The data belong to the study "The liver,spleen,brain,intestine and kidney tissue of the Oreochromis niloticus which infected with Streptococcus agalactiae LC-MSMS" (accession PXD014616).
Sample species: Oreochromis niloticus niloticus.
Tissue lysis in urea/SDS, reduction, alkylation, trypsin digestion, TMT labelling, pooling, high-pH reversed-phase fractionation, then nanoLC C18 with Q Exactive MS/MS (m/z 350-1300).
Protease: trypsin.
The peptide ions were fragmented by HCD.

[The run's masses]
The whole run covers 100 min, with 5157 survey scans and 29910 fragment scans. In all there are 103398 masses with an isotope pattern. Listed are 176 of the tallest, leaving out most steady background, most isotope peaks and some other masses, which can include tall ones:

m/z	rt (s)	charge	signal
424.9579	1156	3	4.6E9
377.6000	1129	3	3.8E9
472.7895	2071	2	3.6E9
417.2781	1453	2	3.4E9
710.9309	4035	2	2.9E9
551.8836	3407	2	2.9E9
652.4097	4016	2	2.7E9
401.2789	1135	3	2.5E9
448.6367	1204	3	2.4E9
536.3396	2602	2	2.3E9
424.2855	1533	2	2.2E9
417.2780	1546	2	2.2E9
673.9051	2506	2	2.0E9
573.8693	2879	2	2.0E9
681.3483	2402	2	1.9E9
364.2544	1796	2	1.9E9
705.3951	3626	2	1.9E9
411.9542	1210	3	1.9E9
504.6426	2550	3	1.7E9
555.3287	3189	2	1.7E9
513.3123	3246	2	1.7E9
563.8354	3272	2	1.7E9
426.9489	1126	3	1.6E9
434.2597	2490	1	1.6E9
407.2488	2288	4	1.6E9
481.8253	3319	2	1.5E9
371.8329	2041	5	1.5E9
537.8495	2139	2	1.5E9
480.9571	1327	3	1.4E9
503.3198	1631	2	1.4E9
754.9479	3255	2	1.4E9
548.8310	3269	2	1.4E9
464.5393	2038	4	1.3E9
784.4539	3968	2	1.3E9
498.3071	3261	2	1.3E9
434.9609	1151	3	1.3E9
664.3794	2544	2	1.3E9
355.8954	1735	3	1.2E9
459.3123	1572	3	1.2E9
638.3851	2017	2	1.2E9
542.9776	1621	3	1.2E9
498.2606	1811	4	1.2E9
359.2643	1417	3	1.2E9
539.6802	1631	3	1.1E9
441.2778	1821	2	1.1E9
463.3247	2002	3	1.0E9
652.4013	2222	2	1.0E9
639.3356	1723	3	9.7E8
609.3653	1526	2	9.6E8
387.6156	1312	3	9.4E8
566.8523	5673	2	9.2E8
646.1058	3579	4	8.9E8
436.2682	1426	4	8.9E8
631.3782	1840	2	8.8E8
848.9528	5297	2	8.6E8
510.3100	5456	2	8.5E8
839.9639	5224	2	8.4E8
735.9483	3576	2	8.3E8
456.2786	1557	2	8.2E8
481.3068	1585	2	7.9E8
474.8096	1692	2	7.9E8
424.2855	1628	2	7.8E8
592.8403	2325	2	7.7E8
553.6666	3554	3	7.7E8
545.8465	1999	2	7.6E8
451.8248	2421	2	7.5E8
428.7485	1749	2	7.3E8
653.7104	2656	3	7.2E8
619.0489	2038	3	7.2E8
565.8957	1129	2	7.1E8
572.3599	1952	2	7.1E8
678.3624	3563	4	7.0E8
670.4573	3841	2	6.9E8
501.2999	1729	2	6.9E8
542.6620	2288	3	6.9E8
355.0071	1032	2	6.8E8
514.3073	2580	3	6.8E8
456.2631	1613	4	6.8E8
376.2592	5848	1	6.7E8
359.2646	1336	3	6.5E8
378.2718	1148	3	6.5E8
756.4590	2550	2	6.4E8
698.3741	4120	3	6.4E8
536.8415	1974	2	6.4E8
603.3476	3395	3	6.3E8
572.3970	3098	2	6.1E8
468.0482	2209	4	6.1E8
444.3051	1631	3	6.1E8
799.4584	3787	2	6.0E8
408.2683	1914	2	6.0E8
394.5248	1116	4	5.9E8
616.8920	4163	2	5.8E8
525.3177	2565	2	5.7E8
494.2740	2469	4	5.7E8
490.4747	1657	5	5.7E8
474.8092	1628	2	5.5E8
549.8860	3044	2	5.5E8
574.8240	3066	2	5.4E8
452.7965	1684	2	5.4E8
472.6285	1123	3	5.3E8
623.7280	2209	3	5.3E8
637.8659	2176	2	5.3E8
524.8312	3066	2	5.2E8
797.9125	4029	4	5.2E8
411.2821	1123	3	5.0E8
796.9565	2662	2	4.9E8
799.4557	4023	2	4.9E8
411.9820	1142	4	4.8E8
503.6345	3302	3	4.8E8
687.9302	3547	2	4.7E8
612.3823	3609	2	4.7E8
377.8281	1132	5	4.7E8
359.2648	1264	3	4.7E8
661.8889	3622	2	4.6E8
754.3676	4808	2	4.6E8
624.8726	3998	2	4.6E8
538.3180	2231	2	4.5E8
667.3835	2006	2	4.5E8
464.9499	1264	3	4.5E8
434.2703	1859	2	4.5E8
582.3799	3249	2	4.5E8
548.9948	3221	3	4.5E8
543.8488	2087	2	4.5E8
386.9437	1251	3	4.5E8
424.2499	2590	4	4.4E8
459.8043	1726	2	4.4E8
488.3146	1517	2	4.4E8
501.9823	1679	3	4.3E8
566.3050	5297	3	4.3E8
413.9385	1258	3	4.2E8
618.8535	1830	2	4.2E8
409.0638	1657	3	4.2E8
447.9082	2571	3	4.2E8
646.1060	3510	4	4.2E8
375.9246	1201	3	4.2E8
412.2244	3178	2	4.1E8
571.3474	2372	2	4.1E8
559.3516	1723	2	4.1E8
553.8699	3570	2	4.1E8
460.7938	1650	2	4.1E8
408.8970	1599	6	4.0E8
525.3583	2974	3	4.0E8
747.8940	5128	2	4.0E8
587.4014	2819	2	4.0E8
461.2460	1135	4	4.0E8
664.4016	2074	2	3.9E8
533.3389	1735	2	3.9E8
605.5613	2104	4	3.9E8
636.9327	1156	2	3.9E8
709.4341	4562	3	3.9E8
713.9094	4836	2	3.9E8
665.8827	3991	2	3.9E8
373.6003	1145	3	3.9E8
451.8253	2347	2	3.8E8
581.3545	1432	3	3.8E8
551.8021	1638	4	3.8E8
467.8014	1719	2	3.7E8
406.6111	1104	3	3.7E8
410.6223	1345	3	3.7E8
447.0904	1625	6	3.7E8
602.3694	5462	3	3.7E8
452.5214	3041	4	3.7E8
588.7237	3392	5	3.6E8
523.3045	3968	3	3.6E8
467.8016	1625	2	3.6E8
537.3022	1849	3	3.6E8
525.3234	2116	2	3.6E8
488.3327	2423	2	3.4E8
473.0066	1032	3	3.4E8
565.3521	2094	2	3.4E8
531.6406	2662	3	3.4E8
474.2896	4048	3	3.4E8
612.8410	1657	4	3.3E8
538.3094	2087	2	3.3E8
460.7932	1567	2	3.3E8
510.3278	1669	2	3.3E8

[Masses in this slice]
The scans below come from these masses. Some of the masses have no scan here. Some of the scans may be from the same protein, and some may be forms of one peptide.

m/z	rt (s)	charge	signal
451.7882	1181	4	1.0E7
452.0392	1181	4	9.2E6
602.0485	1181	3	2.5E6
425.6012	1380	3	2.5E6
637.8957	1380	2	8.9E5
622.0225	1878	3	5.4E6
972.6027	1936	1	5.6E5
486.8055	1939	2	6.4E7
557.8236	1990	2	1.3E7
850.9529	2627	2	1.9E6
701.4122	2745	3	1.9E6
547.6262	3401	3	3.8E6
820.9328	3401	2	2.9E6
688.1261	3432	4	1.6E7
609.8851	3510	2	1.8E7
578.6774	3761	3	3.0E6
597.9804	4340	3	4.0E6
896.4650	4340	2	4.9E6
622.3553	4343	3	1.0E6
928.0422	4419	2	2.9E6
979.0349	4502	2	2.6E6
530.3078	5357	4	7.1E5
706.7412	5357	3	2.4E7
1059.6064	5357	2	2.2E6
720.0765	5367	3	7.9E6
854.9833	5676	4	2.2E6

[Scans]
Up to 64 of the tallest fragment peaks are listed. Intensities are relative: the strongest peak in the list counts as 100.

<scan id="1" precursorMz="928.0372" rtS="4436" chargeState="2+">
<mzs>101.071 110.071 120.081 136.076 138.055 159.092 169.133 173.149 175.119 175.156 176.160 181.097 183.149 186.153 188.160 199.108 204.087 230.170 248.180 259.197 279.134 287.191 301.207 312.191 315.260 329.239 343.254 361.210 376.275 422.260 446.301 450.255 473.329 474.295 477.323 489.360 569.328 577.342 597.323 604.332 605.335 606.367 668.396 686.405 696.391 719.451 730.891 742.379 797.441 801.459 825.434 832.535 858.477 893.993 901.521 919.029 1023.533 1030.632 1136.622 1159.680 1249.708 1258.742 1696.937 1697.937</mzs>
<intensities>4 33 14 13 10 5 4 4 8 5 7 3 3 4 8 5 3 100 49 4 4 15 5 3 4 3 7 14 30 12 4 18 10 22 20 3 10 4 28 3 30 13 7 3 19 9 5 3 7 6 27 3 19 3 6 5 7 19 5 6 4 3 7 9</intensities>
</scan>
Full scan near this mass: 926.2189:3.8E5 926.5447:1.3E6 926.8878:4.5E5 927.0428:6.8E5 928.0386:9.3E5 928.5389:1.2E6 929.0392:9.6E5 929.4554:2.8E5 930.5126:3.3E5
Matched peaks:
120.081  Imm-F
136.076  Imm-Y
230.170  whole tag
259.197  a1
287.191  b1
312.191  int PTI
376.275  y1
422.260  a2
450.255  b2
477.323  y2
569.328  a3
597.323  b3
606.367  y3
668.396  a4
696.391  b4
719.451  y4
797.441  a5
825.434  b5
832.535  y5
919.029  parent-H2O(2+)
1023.533  b7
1030.632  y7
1136.622  b8
1159.680  y8
1249.708  b9
1258.742  y9
Best candidate: (tmt)-GYFVEPTIIETK(tmt) (confident, 99%)

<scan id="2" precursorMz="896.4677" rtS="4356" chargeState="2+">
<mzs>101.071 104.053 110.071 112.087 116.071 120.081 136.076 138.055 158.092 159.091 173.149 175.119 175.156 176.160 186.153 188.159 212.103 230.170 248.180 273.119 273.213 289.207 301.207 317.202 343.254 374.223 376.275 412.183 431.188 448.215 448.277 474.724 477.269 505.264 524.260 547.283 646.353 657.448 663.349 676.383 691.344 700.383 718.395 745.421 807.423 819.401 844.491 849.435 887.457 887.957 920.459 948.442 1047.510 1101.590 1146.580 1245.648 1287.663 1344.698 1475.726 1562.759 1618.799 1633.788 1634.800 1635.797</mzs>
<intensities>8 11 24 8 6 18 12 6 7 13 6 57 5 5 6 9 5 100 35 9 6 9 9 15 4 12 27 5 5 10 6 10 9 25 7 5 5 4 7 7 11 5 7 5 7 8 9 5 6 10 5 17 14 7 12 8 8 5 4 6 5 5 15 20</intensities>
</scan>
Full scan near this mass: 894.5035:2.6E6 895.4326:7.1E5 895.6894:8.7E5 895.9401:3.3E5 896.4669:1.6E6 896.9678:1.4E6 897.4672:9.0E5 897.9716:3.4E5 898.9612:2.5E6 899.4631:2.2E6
Matched peaks:
101.071  Imm-Q
104.053  Imm-M
112.087  Imm-R-NH3
158.092  y1-NH3
159.091  Imm-W
175.119  y1
230.170  whole tag
273.119  y2-NH3
289.207  a1
317.202  b1
374.223  b2
431.188  y4-NH3
448.215  y4
477.269  a3
505.264  b3
547.283  y5
646.353  y6
663.349  a4
691.344  b4
745.421  y7
819.401  b5
844.491  y8
887.457  parent-H2O(2+)
887.957  parent-NH3(2+)
948.442  b6
1047.510  b7
1101.590  y10
1146.580  b8
1245.648  b9
1287.663  y11
1475.726  y13
Best candidate: (tmt)-SGMWQEVVVVSADR (confident, 99%)

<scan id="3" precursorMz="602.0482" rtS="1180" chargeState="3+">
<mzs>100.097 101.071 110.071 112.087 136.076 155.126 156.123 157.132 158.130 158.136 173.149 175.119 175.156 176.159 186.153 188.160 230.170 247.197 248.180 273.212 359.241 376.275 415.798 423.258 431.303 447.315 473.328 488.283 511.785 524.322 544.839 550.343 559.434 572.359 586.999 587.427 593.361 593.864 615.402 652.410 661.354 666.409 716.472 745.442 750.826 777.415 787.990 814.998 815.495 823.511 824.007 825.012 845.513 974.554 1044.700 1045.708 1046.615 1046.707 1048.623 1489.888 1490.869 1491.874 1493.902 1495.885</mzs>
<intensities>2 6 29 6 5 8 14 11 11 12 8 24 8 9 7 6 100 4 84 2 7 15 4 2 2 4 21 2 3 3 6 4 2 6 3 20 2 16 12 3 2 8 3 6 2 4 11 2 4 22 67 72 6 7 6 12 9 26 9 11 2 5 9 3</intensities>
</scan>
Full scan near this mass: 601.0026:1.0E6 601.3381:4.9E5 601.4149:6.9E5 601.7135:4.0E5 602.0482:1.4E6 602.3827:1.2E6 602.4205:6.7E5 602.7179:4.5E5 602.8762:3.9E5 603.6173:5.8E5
Matched peaks:
230.170  whole tag
376.275  y1
415.798  y3(2+)
423.258  b3(2+)
473.328  y2
544.839  y5(2+)
559.434  a1
587.427  b1
666.409  b5(2+)
716.472  b2
845.513  b3
974.554  b4
Best candidate: (tmt)-K(tmt)EEEK(tmt)PK(tmt) (fairly confident, 90%)

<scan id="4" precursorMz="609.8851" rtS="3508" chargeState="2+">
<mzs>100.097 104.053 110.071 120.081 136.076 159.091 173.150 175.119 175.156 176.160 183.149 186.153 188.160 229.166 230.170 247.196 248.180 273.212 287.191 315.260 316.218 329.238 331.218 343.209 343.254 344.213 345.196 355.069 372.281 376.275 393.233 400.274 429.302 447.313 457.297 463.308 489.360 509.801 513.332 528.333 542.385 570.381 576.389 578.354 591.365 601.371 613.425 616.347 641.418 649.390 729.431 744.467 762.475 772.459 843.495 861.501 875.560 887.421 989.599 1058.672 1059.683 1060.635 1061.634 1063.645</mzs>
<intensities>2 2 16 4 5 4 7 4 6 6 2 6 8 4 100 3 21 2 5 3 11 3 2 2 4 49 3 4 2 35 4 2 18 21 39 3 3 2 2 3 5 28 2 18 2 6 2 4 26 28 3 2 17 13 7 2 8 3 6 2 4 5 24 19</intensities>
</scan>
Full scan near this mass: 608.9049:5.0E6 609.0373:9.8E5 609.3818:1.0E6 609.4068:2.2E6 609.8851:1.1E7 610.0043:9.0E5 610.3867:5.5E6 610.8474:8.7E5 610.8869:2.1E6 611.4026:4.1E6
Matched peaks:
104.053  Imm-M
230.170  whole tag
316.218  a1
344.213  b1
376.275  y1
429.302  a2
447.313  y2
457.297  b2
542.385  a3
570.381  b3
578.354  y3
601.371  parent-NH3(2+)
613.425  a4
641.418  b4
649.390  y4
744.467  a5
762.475  y5
772.459  b5
843.495  b6
875.560  y6
Best candidate: (tmt)-NLLAMAK(tmt) (confident, 99%)

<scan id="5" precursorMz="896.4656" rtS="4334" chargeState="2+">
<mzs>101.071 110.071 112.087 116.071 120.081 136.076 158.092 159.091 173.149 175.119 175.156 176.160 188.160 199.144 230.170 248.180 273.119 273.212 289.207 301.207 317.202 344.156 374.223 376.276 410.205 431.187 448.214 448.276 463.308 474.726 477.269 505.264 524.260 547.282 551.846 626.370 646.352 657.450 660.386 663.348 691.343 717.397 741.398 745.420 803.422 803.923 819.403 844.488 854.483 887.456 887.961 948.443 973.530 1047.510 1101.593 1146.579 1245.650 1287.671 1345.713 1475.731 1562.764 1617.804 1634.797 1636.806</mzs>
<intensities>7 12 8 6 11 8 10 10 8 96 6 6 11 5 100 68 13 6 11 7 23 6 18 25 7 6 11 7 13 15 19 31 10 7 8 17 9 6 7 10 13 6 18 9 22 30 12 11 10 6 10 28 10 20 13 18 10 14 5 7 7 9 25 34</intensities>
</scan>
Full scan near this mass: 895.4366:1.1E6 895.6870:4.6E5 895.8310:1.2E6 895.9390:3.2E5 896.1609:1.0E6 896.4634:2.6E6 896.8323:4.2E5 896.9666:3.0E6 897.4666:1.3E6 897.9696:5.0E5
The same precursor as scan 2 and at about the same time. The peaks in common include that scan's y4, y5, y6, y7, y8, y10, y11 and y13.
Matched peaks:
101.071  Imm-Q
112.087  Imm-R-NH3
158.092  y1-NH3
159.091  Imm-W
175.119  y1
199.144  int VV
230.170  whole tag
273.119  y2-NH3
289.207  a1
317.202  b1
344.156  y3-NH3
374.223  b2
431.187  y4-NH3
448.214  y4
477.269  a3
505.264  b3
547.282  y5
646.352  y6
663.348  a4
691.343  b4
745.420  y7
819.403  b5
844.488  y8
887.456  parent-H2O(2+)
887.961  parent-NH3(2+)
948.443  b6
973.530  y9
1047.510  b7
1101.593  y10
1146.579  b8
1245.650  b9
1287.671  y11
1475.731  y13
1617.804  b13
Best candidate: (tmt)-SGMWQEVVVVSADR (confident, 99%)

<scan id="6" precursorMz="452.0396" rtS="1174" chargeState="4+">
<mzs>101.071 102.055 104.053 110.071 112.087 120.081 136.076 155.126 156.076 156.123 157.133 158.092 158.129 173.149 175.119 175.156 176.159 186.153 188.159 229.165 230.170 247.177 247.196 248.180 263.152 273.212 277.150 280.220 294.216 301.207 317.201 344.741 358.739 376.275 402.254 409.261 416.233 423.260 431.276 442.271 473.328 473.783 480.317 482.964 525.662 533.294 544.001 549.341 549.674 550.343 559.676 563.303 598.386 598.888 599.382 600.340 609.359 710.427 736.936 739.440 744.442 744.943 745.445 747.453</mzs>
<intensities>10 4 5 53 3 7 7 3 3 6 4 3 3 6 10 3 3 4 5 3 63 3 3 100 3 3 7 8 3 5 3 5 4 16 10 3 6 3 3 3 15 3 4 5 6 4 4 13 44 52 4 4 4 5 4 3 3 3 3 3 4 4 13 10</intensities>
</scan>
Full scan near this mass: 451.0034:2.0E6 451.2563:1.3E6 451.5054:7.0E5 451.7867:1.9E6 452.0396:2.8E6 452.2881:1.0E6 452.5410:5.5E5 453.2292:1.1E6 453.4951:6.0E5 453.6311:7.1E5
Matched peaks:
102.055  Imm-E
230.170  whole tag
294.216  b1(2+)
358.739  b2(2+)
376.275  y1
423.260  b3(2+)
473.328  y2
480.317  y4(2+)
609.359  y6(2+)
Best candidate: (tmt)-K(tmt)EEEK(tmt)PK(tmt) with an M+1 precursor (leaning, 75%)

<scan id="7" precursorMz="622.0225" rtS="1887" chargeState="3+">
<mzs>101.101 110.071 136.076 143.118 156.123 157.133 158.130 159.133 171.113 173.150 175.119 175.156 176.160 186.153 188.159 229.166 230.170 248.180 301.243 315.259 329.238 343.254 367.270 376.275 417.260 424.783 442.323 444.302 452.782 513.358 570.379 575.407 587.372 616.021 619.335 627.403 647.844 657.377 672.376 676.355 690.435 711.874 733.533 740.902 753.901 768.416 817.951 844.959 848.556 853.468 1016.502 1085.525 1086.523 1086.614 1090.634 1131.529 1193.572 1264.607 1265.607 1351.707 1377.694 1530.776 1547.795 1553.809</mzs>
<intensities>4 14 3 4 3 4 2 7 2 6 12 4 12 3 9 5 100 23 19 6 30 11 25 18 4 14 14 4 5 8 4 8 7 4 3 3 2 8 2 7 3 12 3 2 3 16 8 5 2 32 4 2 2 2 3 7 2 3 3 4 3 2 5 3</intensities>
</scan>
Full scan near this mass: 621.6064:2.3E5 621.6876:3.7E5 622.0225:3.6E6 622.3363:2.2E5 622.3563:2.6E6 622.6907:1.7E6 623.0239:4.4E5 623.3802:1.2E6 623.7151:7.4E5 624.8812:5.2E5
Matched peaks:
230.170  whole tag
301.243  a1
329.238  b1
367.270  y2(2+)
376.275  y1
424.783  y3(2+)
442.323  b2
513.358  b3
570.379  b4
616.021  parent-H2O(3+)
619.335  y6(2+)
627.403  b5
647.844  y7(2+)
676.355  y8(2+)
711.874  y9(2+)
733.533  y2
768.416  y10(2+)
848.556  y3
1016.502  b8
1131.529  b9
1351.707  y8
Best candidate: (tmt)-VIAGGNC(cam)DDK(tmt)K(tmt) (confident, 99%)

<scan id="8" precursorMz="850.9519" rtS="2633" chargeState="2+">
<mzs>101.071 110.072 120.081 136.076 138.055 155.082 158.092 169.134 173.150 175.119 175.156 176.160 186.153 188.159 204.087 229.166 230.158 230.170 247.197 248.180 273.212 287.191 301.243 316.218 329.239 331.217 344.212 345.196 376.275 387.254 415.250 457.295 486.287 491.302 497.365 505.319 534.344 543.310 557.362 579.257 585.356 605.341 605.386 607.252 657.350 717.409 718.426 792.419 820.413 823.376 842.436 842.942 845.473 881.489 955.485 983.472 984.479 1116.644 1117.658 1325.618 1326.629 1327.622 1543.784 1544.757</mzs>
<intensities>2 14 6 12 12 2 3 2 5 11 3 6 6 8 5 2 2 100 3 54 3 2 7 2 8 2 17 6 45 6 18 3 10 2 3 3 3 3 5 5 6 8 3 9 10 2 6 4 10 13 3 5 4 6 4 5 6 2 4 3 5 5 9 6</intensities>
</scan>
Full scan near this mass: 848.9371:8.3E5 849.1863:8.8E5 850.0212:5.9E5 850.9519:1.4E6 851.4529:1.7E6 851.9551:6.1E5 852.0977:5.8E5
Matched peaks:
136.076  Imm-Y
230.170  whole tag
316.218  a1
344.212  b1
376.275  y1
387.254  a2
415.250  b2
486.287  b3
491.302  y2
543.310  b4
605.341  y3
657.350  b5
718.426  y4
792.419  a6
820.413  b6
842.436  parent-NH3(2+)
842.942  parent-NH3(2+)+i
881.489  y5
955.485  a7
983.472  b7
984.479  b7+i
1325.618  b10
Best candidate: (tmt)-NAAGNYYINDK(tmt) (confident, 99%)

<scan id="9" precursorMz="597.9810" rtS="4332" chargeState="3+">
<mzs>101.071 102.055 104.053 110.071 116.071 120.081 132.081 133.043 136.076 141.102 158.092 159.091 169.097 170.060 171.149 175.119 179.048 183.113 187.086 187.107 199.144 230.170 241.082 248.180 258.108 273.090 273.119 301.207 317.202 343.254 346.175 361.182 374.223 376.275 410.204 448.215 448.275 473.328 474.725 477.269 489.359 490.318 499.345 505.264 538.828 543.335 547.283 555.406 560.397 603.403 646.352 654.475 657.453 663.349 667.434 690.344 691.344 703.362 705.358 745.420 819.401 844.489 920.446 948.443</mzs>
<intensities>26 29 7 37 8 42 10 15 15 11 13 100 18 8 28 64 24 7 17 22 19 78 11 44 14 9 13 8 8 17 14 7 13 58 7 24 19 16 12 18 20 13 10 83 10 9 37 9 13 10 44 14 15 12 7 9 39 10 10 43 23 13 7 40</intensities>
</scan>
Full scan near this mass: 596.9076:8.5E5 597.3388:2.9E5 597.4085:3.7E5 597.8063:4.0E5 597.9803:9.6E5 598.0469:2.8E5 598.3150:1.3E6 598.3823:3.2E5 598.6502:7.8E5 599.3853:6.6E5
Same neutral mass as scan 2, at another charge and at about the same time. Recurring here: that scan's b5, b6, y1, y4, y5, y6, y7 and y8.
Matched peaks:
101.071  Imm-Q
102.055  Imm-E
104.053  Imm-M
158.092  y1-NH3
159.091  Imm-W
169.097  int VS-H2O
171.149  int VV-CO
175.119  y1
187.107  int VS
199.144  int VV
230.170  whole tag
258.108  int QE
273.119  y2-NH3
317.202  b1
361.182  y3
374.223  b2
448.215  y4
477.269  a3
505.264  b3
547.283  y5
646.352  y6
663.349  a4
691.344  b4
745.420  y7
819.401  b5
844.489  y8
920.446  a6
948.443  b6
Best candidate: (tmt)-SGMWQEVVVVSADR (confident, 99%)

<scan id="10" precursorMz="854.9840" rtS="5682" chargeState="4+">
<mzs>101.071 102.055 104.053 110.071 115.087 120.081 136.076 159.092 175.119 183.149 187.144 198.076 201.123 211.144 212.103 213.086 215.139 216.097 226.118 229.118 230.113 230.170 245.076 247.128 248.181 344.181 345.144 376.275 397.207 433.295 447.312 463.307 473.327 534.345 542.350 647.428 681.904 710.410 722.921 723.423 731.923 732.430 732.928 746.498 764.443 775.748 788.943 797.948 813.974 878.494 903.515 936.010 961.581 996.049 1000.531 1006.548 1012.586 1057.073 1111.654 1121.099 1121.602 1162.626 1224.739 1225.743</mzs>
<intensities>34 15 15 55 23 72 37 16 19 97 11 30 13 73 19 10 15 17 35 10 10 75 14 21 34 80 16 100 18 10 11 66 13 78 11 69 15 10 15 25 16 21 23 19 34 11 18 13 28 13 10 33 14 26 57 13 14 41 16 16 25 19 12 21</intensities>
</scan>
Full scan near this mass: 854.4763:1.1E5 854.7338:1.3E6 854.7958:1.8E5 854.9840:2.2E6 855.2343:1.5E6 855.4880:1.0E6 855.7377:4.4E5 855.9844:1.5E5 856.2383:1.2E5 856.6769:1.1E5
Matched peaks:
101.071  Imm-Q
102.055  Imm-E
230.170  whole tag
376.275  y1
463.307  y2
534.345  y3
647.428  y4
746.498  y5
764.443  b9(2+)
813.974  b10(2+)
878.494  b11(2+)
936.010  b12(2+)
961.581  y7
1000.531  b13(2+)
1057.073  b14(2+)
1121.099  b15(2+)
1121.602  b15(2+)+i
1162.626  b16-H2O(2+)
Best candidate: (tmt)-QELQEELAK(tmt)VEDEIQTLSQVLASK(tmt) with an M+1 precursor (confident, 98%)

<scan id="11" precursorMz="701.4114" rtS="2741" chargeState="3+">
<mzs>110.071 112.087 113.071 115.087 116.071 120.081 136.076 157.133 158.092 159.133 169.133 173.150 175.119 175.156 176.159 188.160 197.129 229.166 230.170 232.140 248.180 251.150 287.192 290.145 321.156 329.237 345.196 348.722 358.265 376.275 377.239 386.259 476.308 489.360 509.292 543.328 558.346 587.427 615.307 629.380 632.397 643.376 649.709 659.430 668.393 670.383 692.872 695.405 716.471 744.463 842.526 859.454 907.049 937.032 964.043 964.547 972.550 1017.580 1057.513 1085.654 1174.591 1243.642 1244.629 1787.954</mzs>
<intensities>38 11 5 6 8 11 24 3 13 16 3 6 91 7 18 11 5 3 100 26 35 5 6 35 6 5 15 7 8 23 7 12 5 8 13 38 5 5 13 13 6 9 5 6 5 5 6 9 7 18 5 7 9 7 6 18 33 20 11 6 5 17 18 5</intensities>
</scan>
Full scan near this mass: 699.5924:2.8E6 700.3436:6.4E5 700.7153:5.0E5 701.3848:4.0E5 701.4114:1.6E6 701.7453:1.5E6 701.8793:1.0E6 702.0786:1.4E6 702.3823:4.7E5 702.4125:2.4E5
Matched peaks:
112.087  Imm-R-NH3
158.092  y1-NH3
175.119  y1
230.170  whole tag
290.145  y2
509.292  b4(2+)
543.328  y7(2+)
587.427  b1
615.307  y5
695.405  parent-H2O(3+)
716.471  b2
744.463  b6(2+)
842.526  b8(2+)
907.049  b9(2+)
964.547  b10(2+)
1017.580  b4
1085.654  y7
Best candidate: (tmt)-K(tmt)EWDLK(tmt)PVEDR (confident, 99%)

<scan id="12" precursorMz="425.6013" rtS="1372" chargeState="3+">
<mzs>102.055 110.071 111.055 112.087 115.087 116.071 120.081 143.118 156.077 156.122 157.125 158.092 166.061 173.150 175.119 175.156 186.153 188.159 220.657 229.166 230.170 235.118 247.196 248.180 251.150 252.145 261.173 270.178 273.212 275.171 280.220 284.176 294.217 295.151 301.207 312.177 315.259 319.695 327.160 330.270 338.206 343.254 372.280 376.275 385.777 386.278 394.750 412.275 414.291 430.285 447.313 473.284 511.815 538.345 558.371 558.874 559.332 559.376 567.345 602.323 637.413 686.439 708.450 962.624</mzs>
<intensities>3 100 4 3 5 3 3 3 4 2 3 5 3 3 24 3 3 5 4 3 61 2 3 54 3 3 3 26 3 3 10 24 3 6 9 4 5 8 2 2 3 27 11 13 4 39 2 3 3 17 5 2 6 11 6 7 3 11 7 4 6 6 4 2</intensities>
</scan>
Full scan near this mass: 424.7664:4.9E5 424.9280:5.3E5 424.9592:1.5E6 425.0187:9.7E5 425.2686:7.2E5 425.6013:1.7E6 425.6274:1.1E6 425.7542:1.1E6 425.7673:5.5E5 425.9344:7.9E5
Matched peaks:
110.071  Imm-H
112.087  Imm-R-NH3
158.092  y1-NH3
175.119  y1
230.170  whole tag
251.150  int IH
275.171  b3-H2O(2+)
284.176  b3(2+)
295.151  y2-NH3
312.177  y2
315.259  a1
319.695  b4(2+)
343.254  b1
412.275  b2-H2O
430.285  b2
538.345  y4
567.345  b3
637.413  y5
708.450  y6
Best candidate: (tmt)-ISHAVIIHR (confident, 99%)

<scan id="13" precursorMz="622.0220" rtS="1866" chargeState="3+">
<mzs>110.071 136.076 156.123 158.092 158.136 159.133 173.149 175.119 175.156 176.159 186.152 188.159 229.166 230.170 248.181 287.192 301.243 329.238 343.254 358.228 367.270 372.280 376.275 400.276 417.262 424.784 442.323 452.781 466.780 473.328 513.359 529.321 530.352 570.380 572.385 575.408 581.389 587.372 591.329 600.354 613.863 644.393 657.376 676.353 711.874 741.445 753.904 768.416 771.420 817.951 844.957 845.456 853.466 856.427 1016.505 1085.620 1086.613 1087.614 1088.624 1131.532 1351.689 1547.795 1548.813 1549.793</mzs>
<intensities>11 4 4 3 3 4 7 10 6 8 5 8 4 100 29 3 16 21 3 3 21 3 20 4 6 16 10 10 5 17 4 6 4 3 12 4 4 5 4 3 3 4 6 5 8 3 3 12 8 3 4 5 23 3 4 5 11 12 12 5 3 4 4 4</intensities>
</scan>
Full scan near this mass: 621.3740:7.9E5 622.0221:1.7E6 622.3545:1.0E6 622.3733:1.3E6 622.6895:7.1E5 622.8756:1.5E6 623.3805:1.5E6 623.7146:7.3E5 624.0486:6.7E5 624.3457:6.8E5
Same precursor as scan 7 and at about the same time. Shared peaks include scan 7's b8, b9, y1, y2(2+), y3(2+), y8(2+), y9(2+) and y10(2+).
Matched peaks:
230.170  whole tag
301.243  a1
329.238  b1
367.270  y2(2+)
376.275  y1
424.784  y3(2+)
442.323  b2
513.359  b3
570.380  b4
676.353  y8(2+)
711.874  y9(2+)
741.445  b6
768.416  y10(2+)
1016.505  b8
1131.532  b9
Best candidate: (tmt)-VIAGGNC(cam)DDK(tmt)K(tmt) (confident, 99%)

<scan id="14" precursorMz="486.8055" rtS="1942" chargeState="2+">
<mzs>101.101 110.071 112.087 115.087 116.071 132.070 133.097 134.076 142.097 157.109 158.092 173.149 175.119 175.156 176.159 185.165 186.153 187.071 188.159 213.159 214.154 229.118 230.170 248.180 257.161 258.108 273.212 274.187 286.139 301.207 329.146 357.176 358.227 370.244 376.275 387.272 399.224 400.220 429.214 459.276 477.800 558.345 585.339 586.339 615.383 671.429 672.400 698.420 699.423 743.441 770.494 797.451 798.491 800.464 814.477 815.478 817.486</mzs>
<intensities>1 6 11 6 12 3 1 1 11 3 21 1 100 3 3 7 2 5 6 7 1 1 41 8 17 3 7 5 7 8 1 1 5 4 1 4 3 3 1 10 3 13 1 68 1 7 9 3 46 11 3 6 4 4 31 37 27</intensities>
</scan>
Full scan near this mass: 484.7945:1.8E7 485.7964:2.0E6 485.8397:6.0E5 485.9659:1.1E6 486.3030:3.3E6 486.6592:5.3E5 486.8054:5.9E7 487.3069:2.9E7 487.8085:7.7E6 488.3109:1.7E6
Matched peaks:
112.087  Imm-R-NH3
157.109  y1-H2O
158.092  y1-NH3
175.119  y1
185.165  int VL-CO
187.071  int GE
213.159  int VL
229.118  int EV
230.170  whole tag
257.161  y2-NH3
273.212  a1
274.187  y2
286.139  int GEV
301.207  b1
358.227  b2
370.244  y3-NH3
387.272  y3
399.224  int GEVL
459.276  a3
477.800  parent-H2O(2+)
558.345  a4
586.339  b4
615.383  y5
671.429  a5
672.400  y6
699.423  b5
770.494  a6
798.491  b6
Best candidate: (tmt)-AGEVLVR (fairly confident, 90%)

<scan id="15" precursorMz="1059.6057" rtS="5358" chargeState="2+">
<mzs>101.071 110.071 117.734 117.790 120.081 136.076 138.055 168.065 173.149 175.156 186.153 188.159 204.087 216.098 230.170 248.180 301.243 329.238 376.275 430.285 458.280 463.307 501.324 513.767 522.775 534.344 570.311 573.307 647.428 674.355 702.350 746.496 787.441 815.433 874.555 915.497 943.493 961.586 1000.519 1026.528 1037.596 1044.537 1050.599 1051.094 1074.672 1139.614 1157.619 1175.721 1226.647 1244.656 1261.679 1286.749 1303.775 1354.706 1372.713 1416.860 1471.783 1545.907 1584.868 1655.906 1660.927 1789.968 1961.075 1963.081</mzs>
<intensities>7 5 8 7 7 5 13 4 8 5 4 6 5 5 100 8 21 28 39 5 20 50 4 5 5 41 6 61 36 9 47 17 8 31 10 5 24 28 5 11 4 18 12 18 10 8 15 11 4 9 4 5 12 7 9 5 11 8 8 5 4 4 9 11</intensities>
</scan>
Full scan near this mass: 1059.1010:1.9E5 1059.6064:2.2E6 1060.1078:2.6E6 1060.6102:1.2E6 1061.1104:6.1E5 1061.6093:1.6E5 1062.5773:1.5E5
Matched peaks:
101.071  Imm-Q
216.098  int SQ
230.170  whole tag
301.243  a1
329.238  b1
376.275  y1
430.285  a2
458.280  b2
463.307  y2
534.344  y3
573.307  b3
647.428  y4
674.355  a4
702.350  b4
746.496  y5
787.441  a5
815.433  b5
874.555  y6
915.497  a6
943.493  b6
961.586  y7
1026.528  b7-H2O
1044.537  b7
1050.599  parent-H2O(2+)
1051.094  parent-NH3(2+)
1074.672  y8
1139.614  b8-H2O
1157.619  b8
1175.721  y9
1226.647  b9-H2O
1244.656  b9
1286.749  y10-NH3
1303.775  y10
1354.706  b10-H2O
1372.713  b10
1416.860  y11
1471.783  b11
1545.907  y12
1584.868  b12
1655.906  b13
1660.927  y13
1789.968  y14
Best candidate: (tmt)-VEDEIQTLSQVLASK(tmt) (confident, 99%)

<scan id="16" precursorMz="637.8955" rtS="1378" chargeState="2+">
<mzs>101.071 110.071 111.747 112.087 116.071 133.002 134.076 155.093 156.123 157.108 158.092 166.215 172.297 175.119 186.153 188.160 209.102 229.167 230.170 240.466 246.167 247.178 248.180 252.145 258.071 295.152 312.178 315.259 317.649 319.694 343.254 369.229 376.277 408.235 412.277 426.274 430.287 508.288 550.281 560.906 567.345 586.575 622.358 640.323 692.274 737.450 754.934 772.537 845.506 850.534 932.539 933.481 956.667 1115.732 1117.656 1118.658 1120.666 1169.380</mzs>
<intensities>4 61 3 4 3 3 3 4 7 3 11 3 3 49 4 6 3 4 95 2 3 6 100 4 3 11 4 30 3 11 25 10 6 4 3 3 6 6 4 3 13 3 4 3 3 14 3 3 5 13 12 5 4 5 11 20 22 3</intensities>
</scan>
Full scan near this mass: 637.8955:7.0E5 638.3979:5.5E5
Same neutral mass as scan 12, at another charge and at about the same time. The peaks in common include that scan's b1, b2, b3, b4(2+), y1 and y2.
Matched peaks:
110.071  Imm-H
112.087  Imm-R-NH3
157.108  y1-H2O
158.092  y1-NH3
175.119  y1
209.102  int HA
230.170  whole tag
295.152  y2-NH3
312.178  y2
315.259  a1
319.694  b4(2+)
343.254  b1
369.229  b5(2+)
408.235  y3-NH3
412.277  b2-H2O
430.287  b2
567.345  b3
737.450  b5
845.506  y7
850.534  b6
932.539  y8
Best candidate: (tmt)-ISHAVIIHR (confident, 99%)

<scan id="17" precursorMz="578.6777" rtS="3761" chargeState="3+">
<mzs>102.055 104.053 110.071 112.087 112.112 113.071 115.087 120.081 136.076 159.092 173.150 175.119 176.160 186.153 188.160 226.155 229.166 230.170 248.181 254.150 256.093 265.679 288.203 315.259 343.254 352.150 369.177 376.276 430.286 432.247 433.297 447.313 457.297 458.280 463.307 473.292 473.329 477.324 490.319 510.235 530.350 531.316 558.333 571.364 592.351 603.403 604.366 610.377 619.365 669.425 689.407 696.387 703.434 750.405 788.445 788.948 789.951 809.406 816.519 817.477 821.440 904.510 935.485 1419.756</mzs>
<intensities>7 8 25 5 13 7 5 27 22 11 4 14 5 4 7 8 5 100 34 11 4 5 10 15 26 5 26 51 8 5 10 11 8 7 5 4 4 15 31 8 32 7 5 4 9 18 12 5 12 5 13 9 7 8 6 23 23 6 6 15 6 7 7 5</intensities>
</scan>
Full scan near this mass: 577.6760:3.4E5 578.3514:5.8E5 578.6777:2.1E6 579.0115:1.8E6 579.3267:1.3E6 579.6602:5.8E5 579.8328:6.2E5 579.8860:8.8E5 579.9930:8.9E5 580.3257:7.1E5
Matched peaks:
102.055  Imm-E
104.053  Imm-M
112.087  Imm-R-NH3
120.081  Imm-F
230.170  whole tag
265.679  y3(2+)
315.259  a1
343.254  b1
376.276  y1
433.297  y2
457.297  y6(2+)
490.319  b2
530.350  y3
558.333  y8(2+)
619.365  b3
669.425  y4-NH3
696.387  y10(2+)
750.405  b4
821.440  b5
935.485  b6
Best candidate: (tmt)-LFEMANLRPGK(tmt) (confident, 99%)

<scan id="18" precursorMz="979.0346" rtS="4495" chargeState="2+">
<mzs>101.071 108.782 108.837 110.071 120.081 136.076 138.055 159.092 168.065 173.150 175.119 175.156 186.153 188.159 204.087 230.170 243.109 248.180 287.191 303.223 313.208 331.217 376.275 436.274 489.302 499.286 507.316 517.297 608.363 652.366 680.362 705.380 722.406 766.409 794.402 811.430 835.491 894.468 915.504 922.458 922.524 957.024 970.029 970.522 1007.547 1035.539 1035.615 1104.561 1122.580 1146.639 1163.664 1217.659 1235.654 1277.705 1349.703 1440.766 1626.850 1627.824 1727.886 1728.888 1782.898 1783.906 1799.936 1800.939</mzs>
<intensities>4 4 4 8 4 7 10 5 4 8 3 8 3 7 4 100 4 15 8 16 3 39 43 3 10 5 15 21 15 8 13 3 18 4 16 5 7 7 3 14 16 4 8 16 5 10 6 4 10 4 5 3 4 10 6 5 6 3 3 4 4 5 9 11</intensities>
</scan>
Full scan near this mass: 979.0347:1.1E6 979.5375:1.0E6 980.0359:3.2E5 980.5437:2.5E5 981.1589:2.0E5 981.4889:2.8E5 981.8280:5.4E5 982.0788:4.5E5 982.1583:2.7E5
Matched peaks:
101.071  Imm-Q
136.076  Imm-Y
159.092  Imm-W
230.170  whole tag
243.109  int NQ
303.223  a1
331.217  b1
376.275  y1
489.302  a2
499.286  b2-H2O
507.316  y2
517.297  b2
608.363  y3
652.366  a3
680.362  b3
705.380  y4-NH3
722.406  y4
766.409  a4
794.402  b4
835.491  y5
894.468  a5
922.458  b5
922.524  y6
970.029  parent-H2O(2+)
970.522  parent-NH3(2+)
1007.547  a6
1035.539  b6
1035.615  y7
1104.561  b7-H2O
1122.580  b7
1146.639  y8-NH3
1163.664  y8
1217.659  b8-H2O
1235.654  b8
1277.705  y9
1349.703  b9
1440.766  y10
1626.850  y11
Best candidate: (tmt)-TWYNQLSLNTMK(tmt) (confident, 99%)

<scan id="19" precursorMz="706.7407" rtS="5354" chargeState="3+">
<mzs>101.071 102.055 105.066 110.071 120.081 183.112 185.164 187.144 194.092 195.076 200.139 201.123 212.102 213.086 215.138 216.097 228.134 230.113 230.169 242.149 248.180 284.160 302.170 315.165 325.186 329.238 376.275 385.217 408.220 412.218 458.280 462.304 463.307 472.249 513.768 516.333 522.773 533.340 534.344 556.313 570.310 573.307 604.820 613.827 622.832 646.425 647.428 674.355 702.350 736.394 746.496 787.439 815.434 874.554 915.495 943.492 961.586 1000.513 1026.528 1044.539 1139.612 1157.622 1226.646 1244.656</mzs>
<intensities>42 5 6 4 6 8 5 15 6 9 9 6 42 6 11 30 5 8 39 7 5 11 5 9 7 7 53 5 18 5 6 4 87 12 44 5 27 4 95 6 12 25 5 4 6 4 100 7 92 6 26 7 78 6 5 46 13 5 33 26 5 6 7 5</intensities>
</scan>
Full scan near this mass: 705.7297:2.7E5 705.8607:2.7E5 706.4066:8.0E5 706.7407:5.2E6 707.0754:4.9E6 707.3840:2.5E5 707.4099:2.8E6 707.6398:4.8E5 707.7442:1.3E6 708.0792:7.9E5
The same neutral mass as scan 15, in a different charge state and at about the same time. The peaks in common include scan 15's b9, y1, y2, y3, y4, y5, y6 and y7.
Matched peaks:
101.071  Imm-Q
102.055  Imm-E
183.112  int LS-H2O
187.144  int TL-CO
200.139  int QV-CO
201.123  int LS
212.102  int QT-H2O
215.138  int TL
216.097  int SQ
228.134  int QV
230.113  int QT
230.169  whole tag
242.149  int IQ
284.160  int TLS-H2O
302.170  int TLS
315.165  int SQV
329.238  b1
376.275  y1
458.280  b2
463.307  y2
516.333  y3-H2O
534.344  y3
573.307  b3
647.428  y4
674.355  a4
702.350  b4
746.496  y5
787.439  a5
815.434  b5
874.554  y6
915.495  a6
943.492  b6
961.586  y7
1026.528  b7-H2O
1044.539  b7
1139.612  b8-H2O
1157.622  b8
1226.646  b9-H2O
1244.656  b9
Best candidate: (tmt)-VEDEIQTLSQVLASK(tmt) (confident, 99%)

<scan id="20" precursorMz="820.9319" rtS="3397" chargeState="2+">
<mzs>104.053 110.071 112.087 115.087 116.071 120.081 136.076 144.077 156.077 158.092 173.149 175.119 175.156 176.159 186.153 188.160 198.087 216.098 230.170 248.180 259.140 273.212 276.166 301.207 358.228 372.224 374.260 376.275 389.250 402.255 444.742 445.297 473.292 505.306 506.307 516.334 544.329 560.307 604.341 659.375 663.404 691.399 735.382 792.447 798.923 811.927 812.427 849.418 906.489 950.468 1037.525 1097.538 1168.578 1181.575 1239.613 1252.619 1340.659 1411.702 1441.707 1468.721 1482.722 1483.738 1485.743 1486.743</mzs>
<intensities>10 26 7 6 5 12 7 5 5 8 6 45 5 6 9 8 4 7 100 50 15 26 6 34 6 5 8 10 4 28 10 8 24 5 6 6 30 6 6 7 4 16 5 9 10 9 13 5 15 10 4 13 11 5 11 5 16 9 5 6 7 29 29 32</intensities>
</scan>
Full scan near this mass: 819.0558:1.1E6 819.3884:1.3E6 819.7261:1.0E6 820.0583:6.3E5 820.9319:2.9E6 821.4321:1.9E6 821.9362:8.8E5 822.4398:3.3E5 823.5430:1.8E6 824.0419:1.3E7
Matched peaks:
104.053  Imm-M
112.087  Imm-R-NH3
120.081  Imm-F
158.092  y1-NH3
175.119  y1
198.087  int TN-H2O
216.098  int TN
230.170  whole tag
259.140  y2-NH3
273.212  a1
276.166  y2
301.207  b1
372.224  y3-NH3
374.260  a2
389.250  y3
402.255  b2
445.297  a3
473.292  b3
516.334  a4
544.329  b4
604.341  y6
663.404  a5
691.399  b5
735.382  y7
792.447  b6
811.927  parent-H2O(2+)
812.427  parent-NH3(2+)
849.418  y8
906.489  b7
950.468  y9
1037.525  b8
1097.538  y10
1168.578  y11
1181.575  b10
1239.613  y12
1252.619  b11
1340.659  y13
Best candidate: (tmt)-ATAAFTNMGSAITR (confident, 99%)

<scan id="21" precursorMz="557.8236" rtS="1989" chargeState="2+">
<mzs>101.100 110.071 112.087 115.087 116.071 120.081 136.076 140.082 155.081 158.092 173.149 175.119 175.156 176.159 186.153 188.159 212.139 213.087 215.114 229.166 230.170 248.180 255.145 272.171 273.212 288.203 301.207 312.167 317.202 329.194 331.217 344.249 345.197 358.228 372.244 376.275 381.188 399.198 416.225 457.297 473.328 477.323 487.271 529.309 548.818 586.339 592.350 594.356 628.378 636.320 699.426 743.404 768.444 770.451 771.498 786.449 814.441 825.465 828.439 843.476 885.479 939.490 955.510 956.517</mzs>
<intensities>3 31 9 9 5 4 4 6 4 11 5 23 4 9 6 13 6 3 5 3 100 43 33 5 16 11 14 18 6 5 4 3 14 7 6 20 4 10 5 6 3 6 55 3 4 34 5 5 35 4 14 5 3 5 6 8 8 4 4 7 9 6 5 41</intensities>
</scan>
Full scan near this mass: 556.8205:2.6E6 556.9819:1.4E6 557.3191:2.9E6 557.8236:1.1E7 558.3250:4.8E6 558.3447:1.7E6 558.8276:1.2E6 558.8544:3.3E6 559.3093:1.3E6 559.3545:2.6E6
Matched peaks:
112.087  Imm-R-NH3
155.081  int GP
158.092  y1-NH3
175.119  y1
230.170  whole tag
255.145  y2-NH3
272.171  y2
273.212  a1
301.207  b1
312.167  y3-NH3
329.194  y3
344.249  a2
372.244  b2
399.198  y4-NH3
416.225  y4
487.271  b3
529.309  y5
548.818  parent-H2O(2+)
586.339  b4
628.378  y6
699.426  b5
743.404  y7
768.444  b6-H2O
786.449  b6
814.441  y8
825.465  b7-H2O
843.476  b7
Best candidate: (tmt)-AADVISGPR (confident, 99%)

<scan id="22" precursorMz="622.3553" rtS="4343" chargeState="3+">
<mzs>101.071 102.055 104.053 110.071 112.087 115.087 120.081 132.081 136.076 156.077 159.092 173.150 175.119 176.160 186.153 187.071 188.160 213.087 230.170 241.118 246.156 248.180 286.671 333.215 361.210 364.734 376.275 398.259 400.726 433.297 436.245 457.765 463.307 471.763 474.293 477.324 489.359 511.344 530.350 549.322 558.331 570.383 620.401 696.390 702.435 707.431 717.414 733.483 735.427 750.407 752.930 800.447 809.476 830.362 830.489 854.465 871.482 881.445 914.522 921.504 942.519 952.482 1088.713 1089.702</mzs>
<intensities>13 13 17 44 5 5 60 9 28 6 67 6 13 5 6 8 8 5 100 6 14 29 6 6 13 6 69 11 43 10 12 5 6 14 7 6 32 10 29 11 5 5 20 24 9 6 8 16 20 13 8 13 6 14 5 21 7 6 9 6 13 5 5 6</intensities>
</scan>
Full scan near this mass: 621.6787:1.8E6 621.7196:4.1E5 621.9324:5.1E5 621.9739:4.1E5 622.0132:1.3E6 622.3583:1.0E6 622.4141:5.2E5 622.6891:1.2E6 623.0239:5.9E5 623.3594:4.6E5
Compared with scan 17, this peptide measures about 131.03 Da heavier. Recurring here: scan 17's y1, y2, y3, y8(2+) and y10(2+). Moved by the same mass: scan 17's b1 to 474.293 (b2 here), b3 to 750.407 (b4 here), b4 to 881.445 (b5 here), b5 to 952.482 (b6 here).
Matched peaks:
102.055  Imm-E
104.053  Imm-M
112.087  Imm-R-NH3
120.081  Imm-F
230.170  whole tag
333.215  a1
361.210  b1
376.275  y1
433.297  y2
474.293  b2
530.350  y3
558.331  y8(2+)
696.390  y10(2+)
750.407  b4
752.930  y11(2+)
881.445  b5
952.482  b6
Best candidate: (tmt)-MLFEMANLRPGK(tmt) (confident, 99%)

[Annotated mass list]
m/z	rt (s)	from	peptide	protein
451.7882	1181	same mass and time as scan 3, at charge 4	(tmt)-K(tmt)EEEK(tmt)PK(tmt)	VAT1
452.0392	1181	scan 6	(tmt)-K(tmt)EEEK(tmt)PK(tmt) with an M+1 precursor (uncertain)	VAT1, if the peptide is right
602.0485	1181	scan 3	(tmt)-K(tmt)EEEK(tmt)PK(tmt)	VAT1
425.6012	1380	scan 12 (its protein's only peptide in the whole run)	(tmt)-ISHAVIIHR	Complement factor H (A0A669DZQ2) (rests on one peptide)
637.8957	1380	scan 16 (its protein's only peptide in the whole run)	(tmt)-ISHAVIIHR	Complement factor H (A0A669DZQ2) (rests on one peptide)
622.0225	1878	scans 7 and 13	(tmt)-VIAGGNC(cam)DDK(tmt)K(tmt)	ALDH4A1
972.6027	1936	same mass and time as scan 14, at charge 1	(tmt)-AGEVLVR	VAT1
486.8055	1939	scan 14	(tmt)-AGEVLVR	VAT1
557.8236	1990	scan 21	(tmt)-AADVISGPR	ALDH4A1
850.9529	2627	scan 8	(tmt)-NAAGNYYINDK(tmt)	ALDH4A1
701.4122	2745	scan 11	(tmt)-K(tmt)EWDLK(tmt)PVEDR	ALDH4A1
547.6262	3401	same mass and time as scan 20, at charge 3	(tmt)-ATAAFTNMGSAITR	tpd52
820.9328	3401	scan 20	(tmt)-ATAAFTNMGSAITR	tpd52
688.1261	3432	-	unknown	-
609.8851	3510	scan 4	(tmt)-NLLAMAK(tmt)	VAT1
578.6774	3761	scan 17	(tmt)-LFEMANLRPGK(tmt)	VAT1
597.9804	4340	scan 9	(tmt)-SGMWQEVVVVSADR	VAT1
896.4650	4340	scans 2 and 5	(tmt)-SGMWQEVVVVSADR	VAT1
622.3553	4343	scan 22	(tmt)-MLFEMANLRPGK(tmt)	VAT1
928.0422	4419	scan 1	(tmt)-GYFVEPTIIETK(tmt)	ALDH4A1
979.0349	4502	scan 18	(tmt)-TWYNQLSLNTMK(tmt)	VAT1
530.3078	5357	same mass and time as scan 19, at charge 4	(tmt)-VEDEIQTLSQVLASK(tmt)	tpd52
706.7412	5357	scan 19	(tmt)-VEDEIQTLSQVLASK(tmt)	tpd52
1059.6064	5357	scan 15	(tmt)-VEDEIQTLSQVLASK(tmt)	tpd52
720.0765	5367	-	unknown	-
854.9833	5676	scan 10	(tmt)-QELQEELAK(tmt)VEDEIQTLSQVLASK(tmt) with an M+1 precursor	tpd52

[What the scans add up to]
- Scans 1, 7, 8, 11, 13 and 21: 5 peptides of Multifunctional fusion protein (ALDH4A1, A0A669ENL5). These scans cover residues 107-117, 124-132, 408-430 and 492-502 of its 576 residues.
- Scans 2, 3, 4, 5, 9, 14, 17, 18 and 22: 7 peptides of Vesicle amine transport 1 (VAT1, I3KHF1). These scans cover residues 120-126, 184-197, 223-234, 341-359 and 434-440 of its 468 residues. Scan 6 may belong here too.
- Scans 10, 15, 19 and 20: 3 peptides of Tumor protein D52 (tpd52, I3J348). These scans cover residues 77-100 and 150-163 of its 249 residues.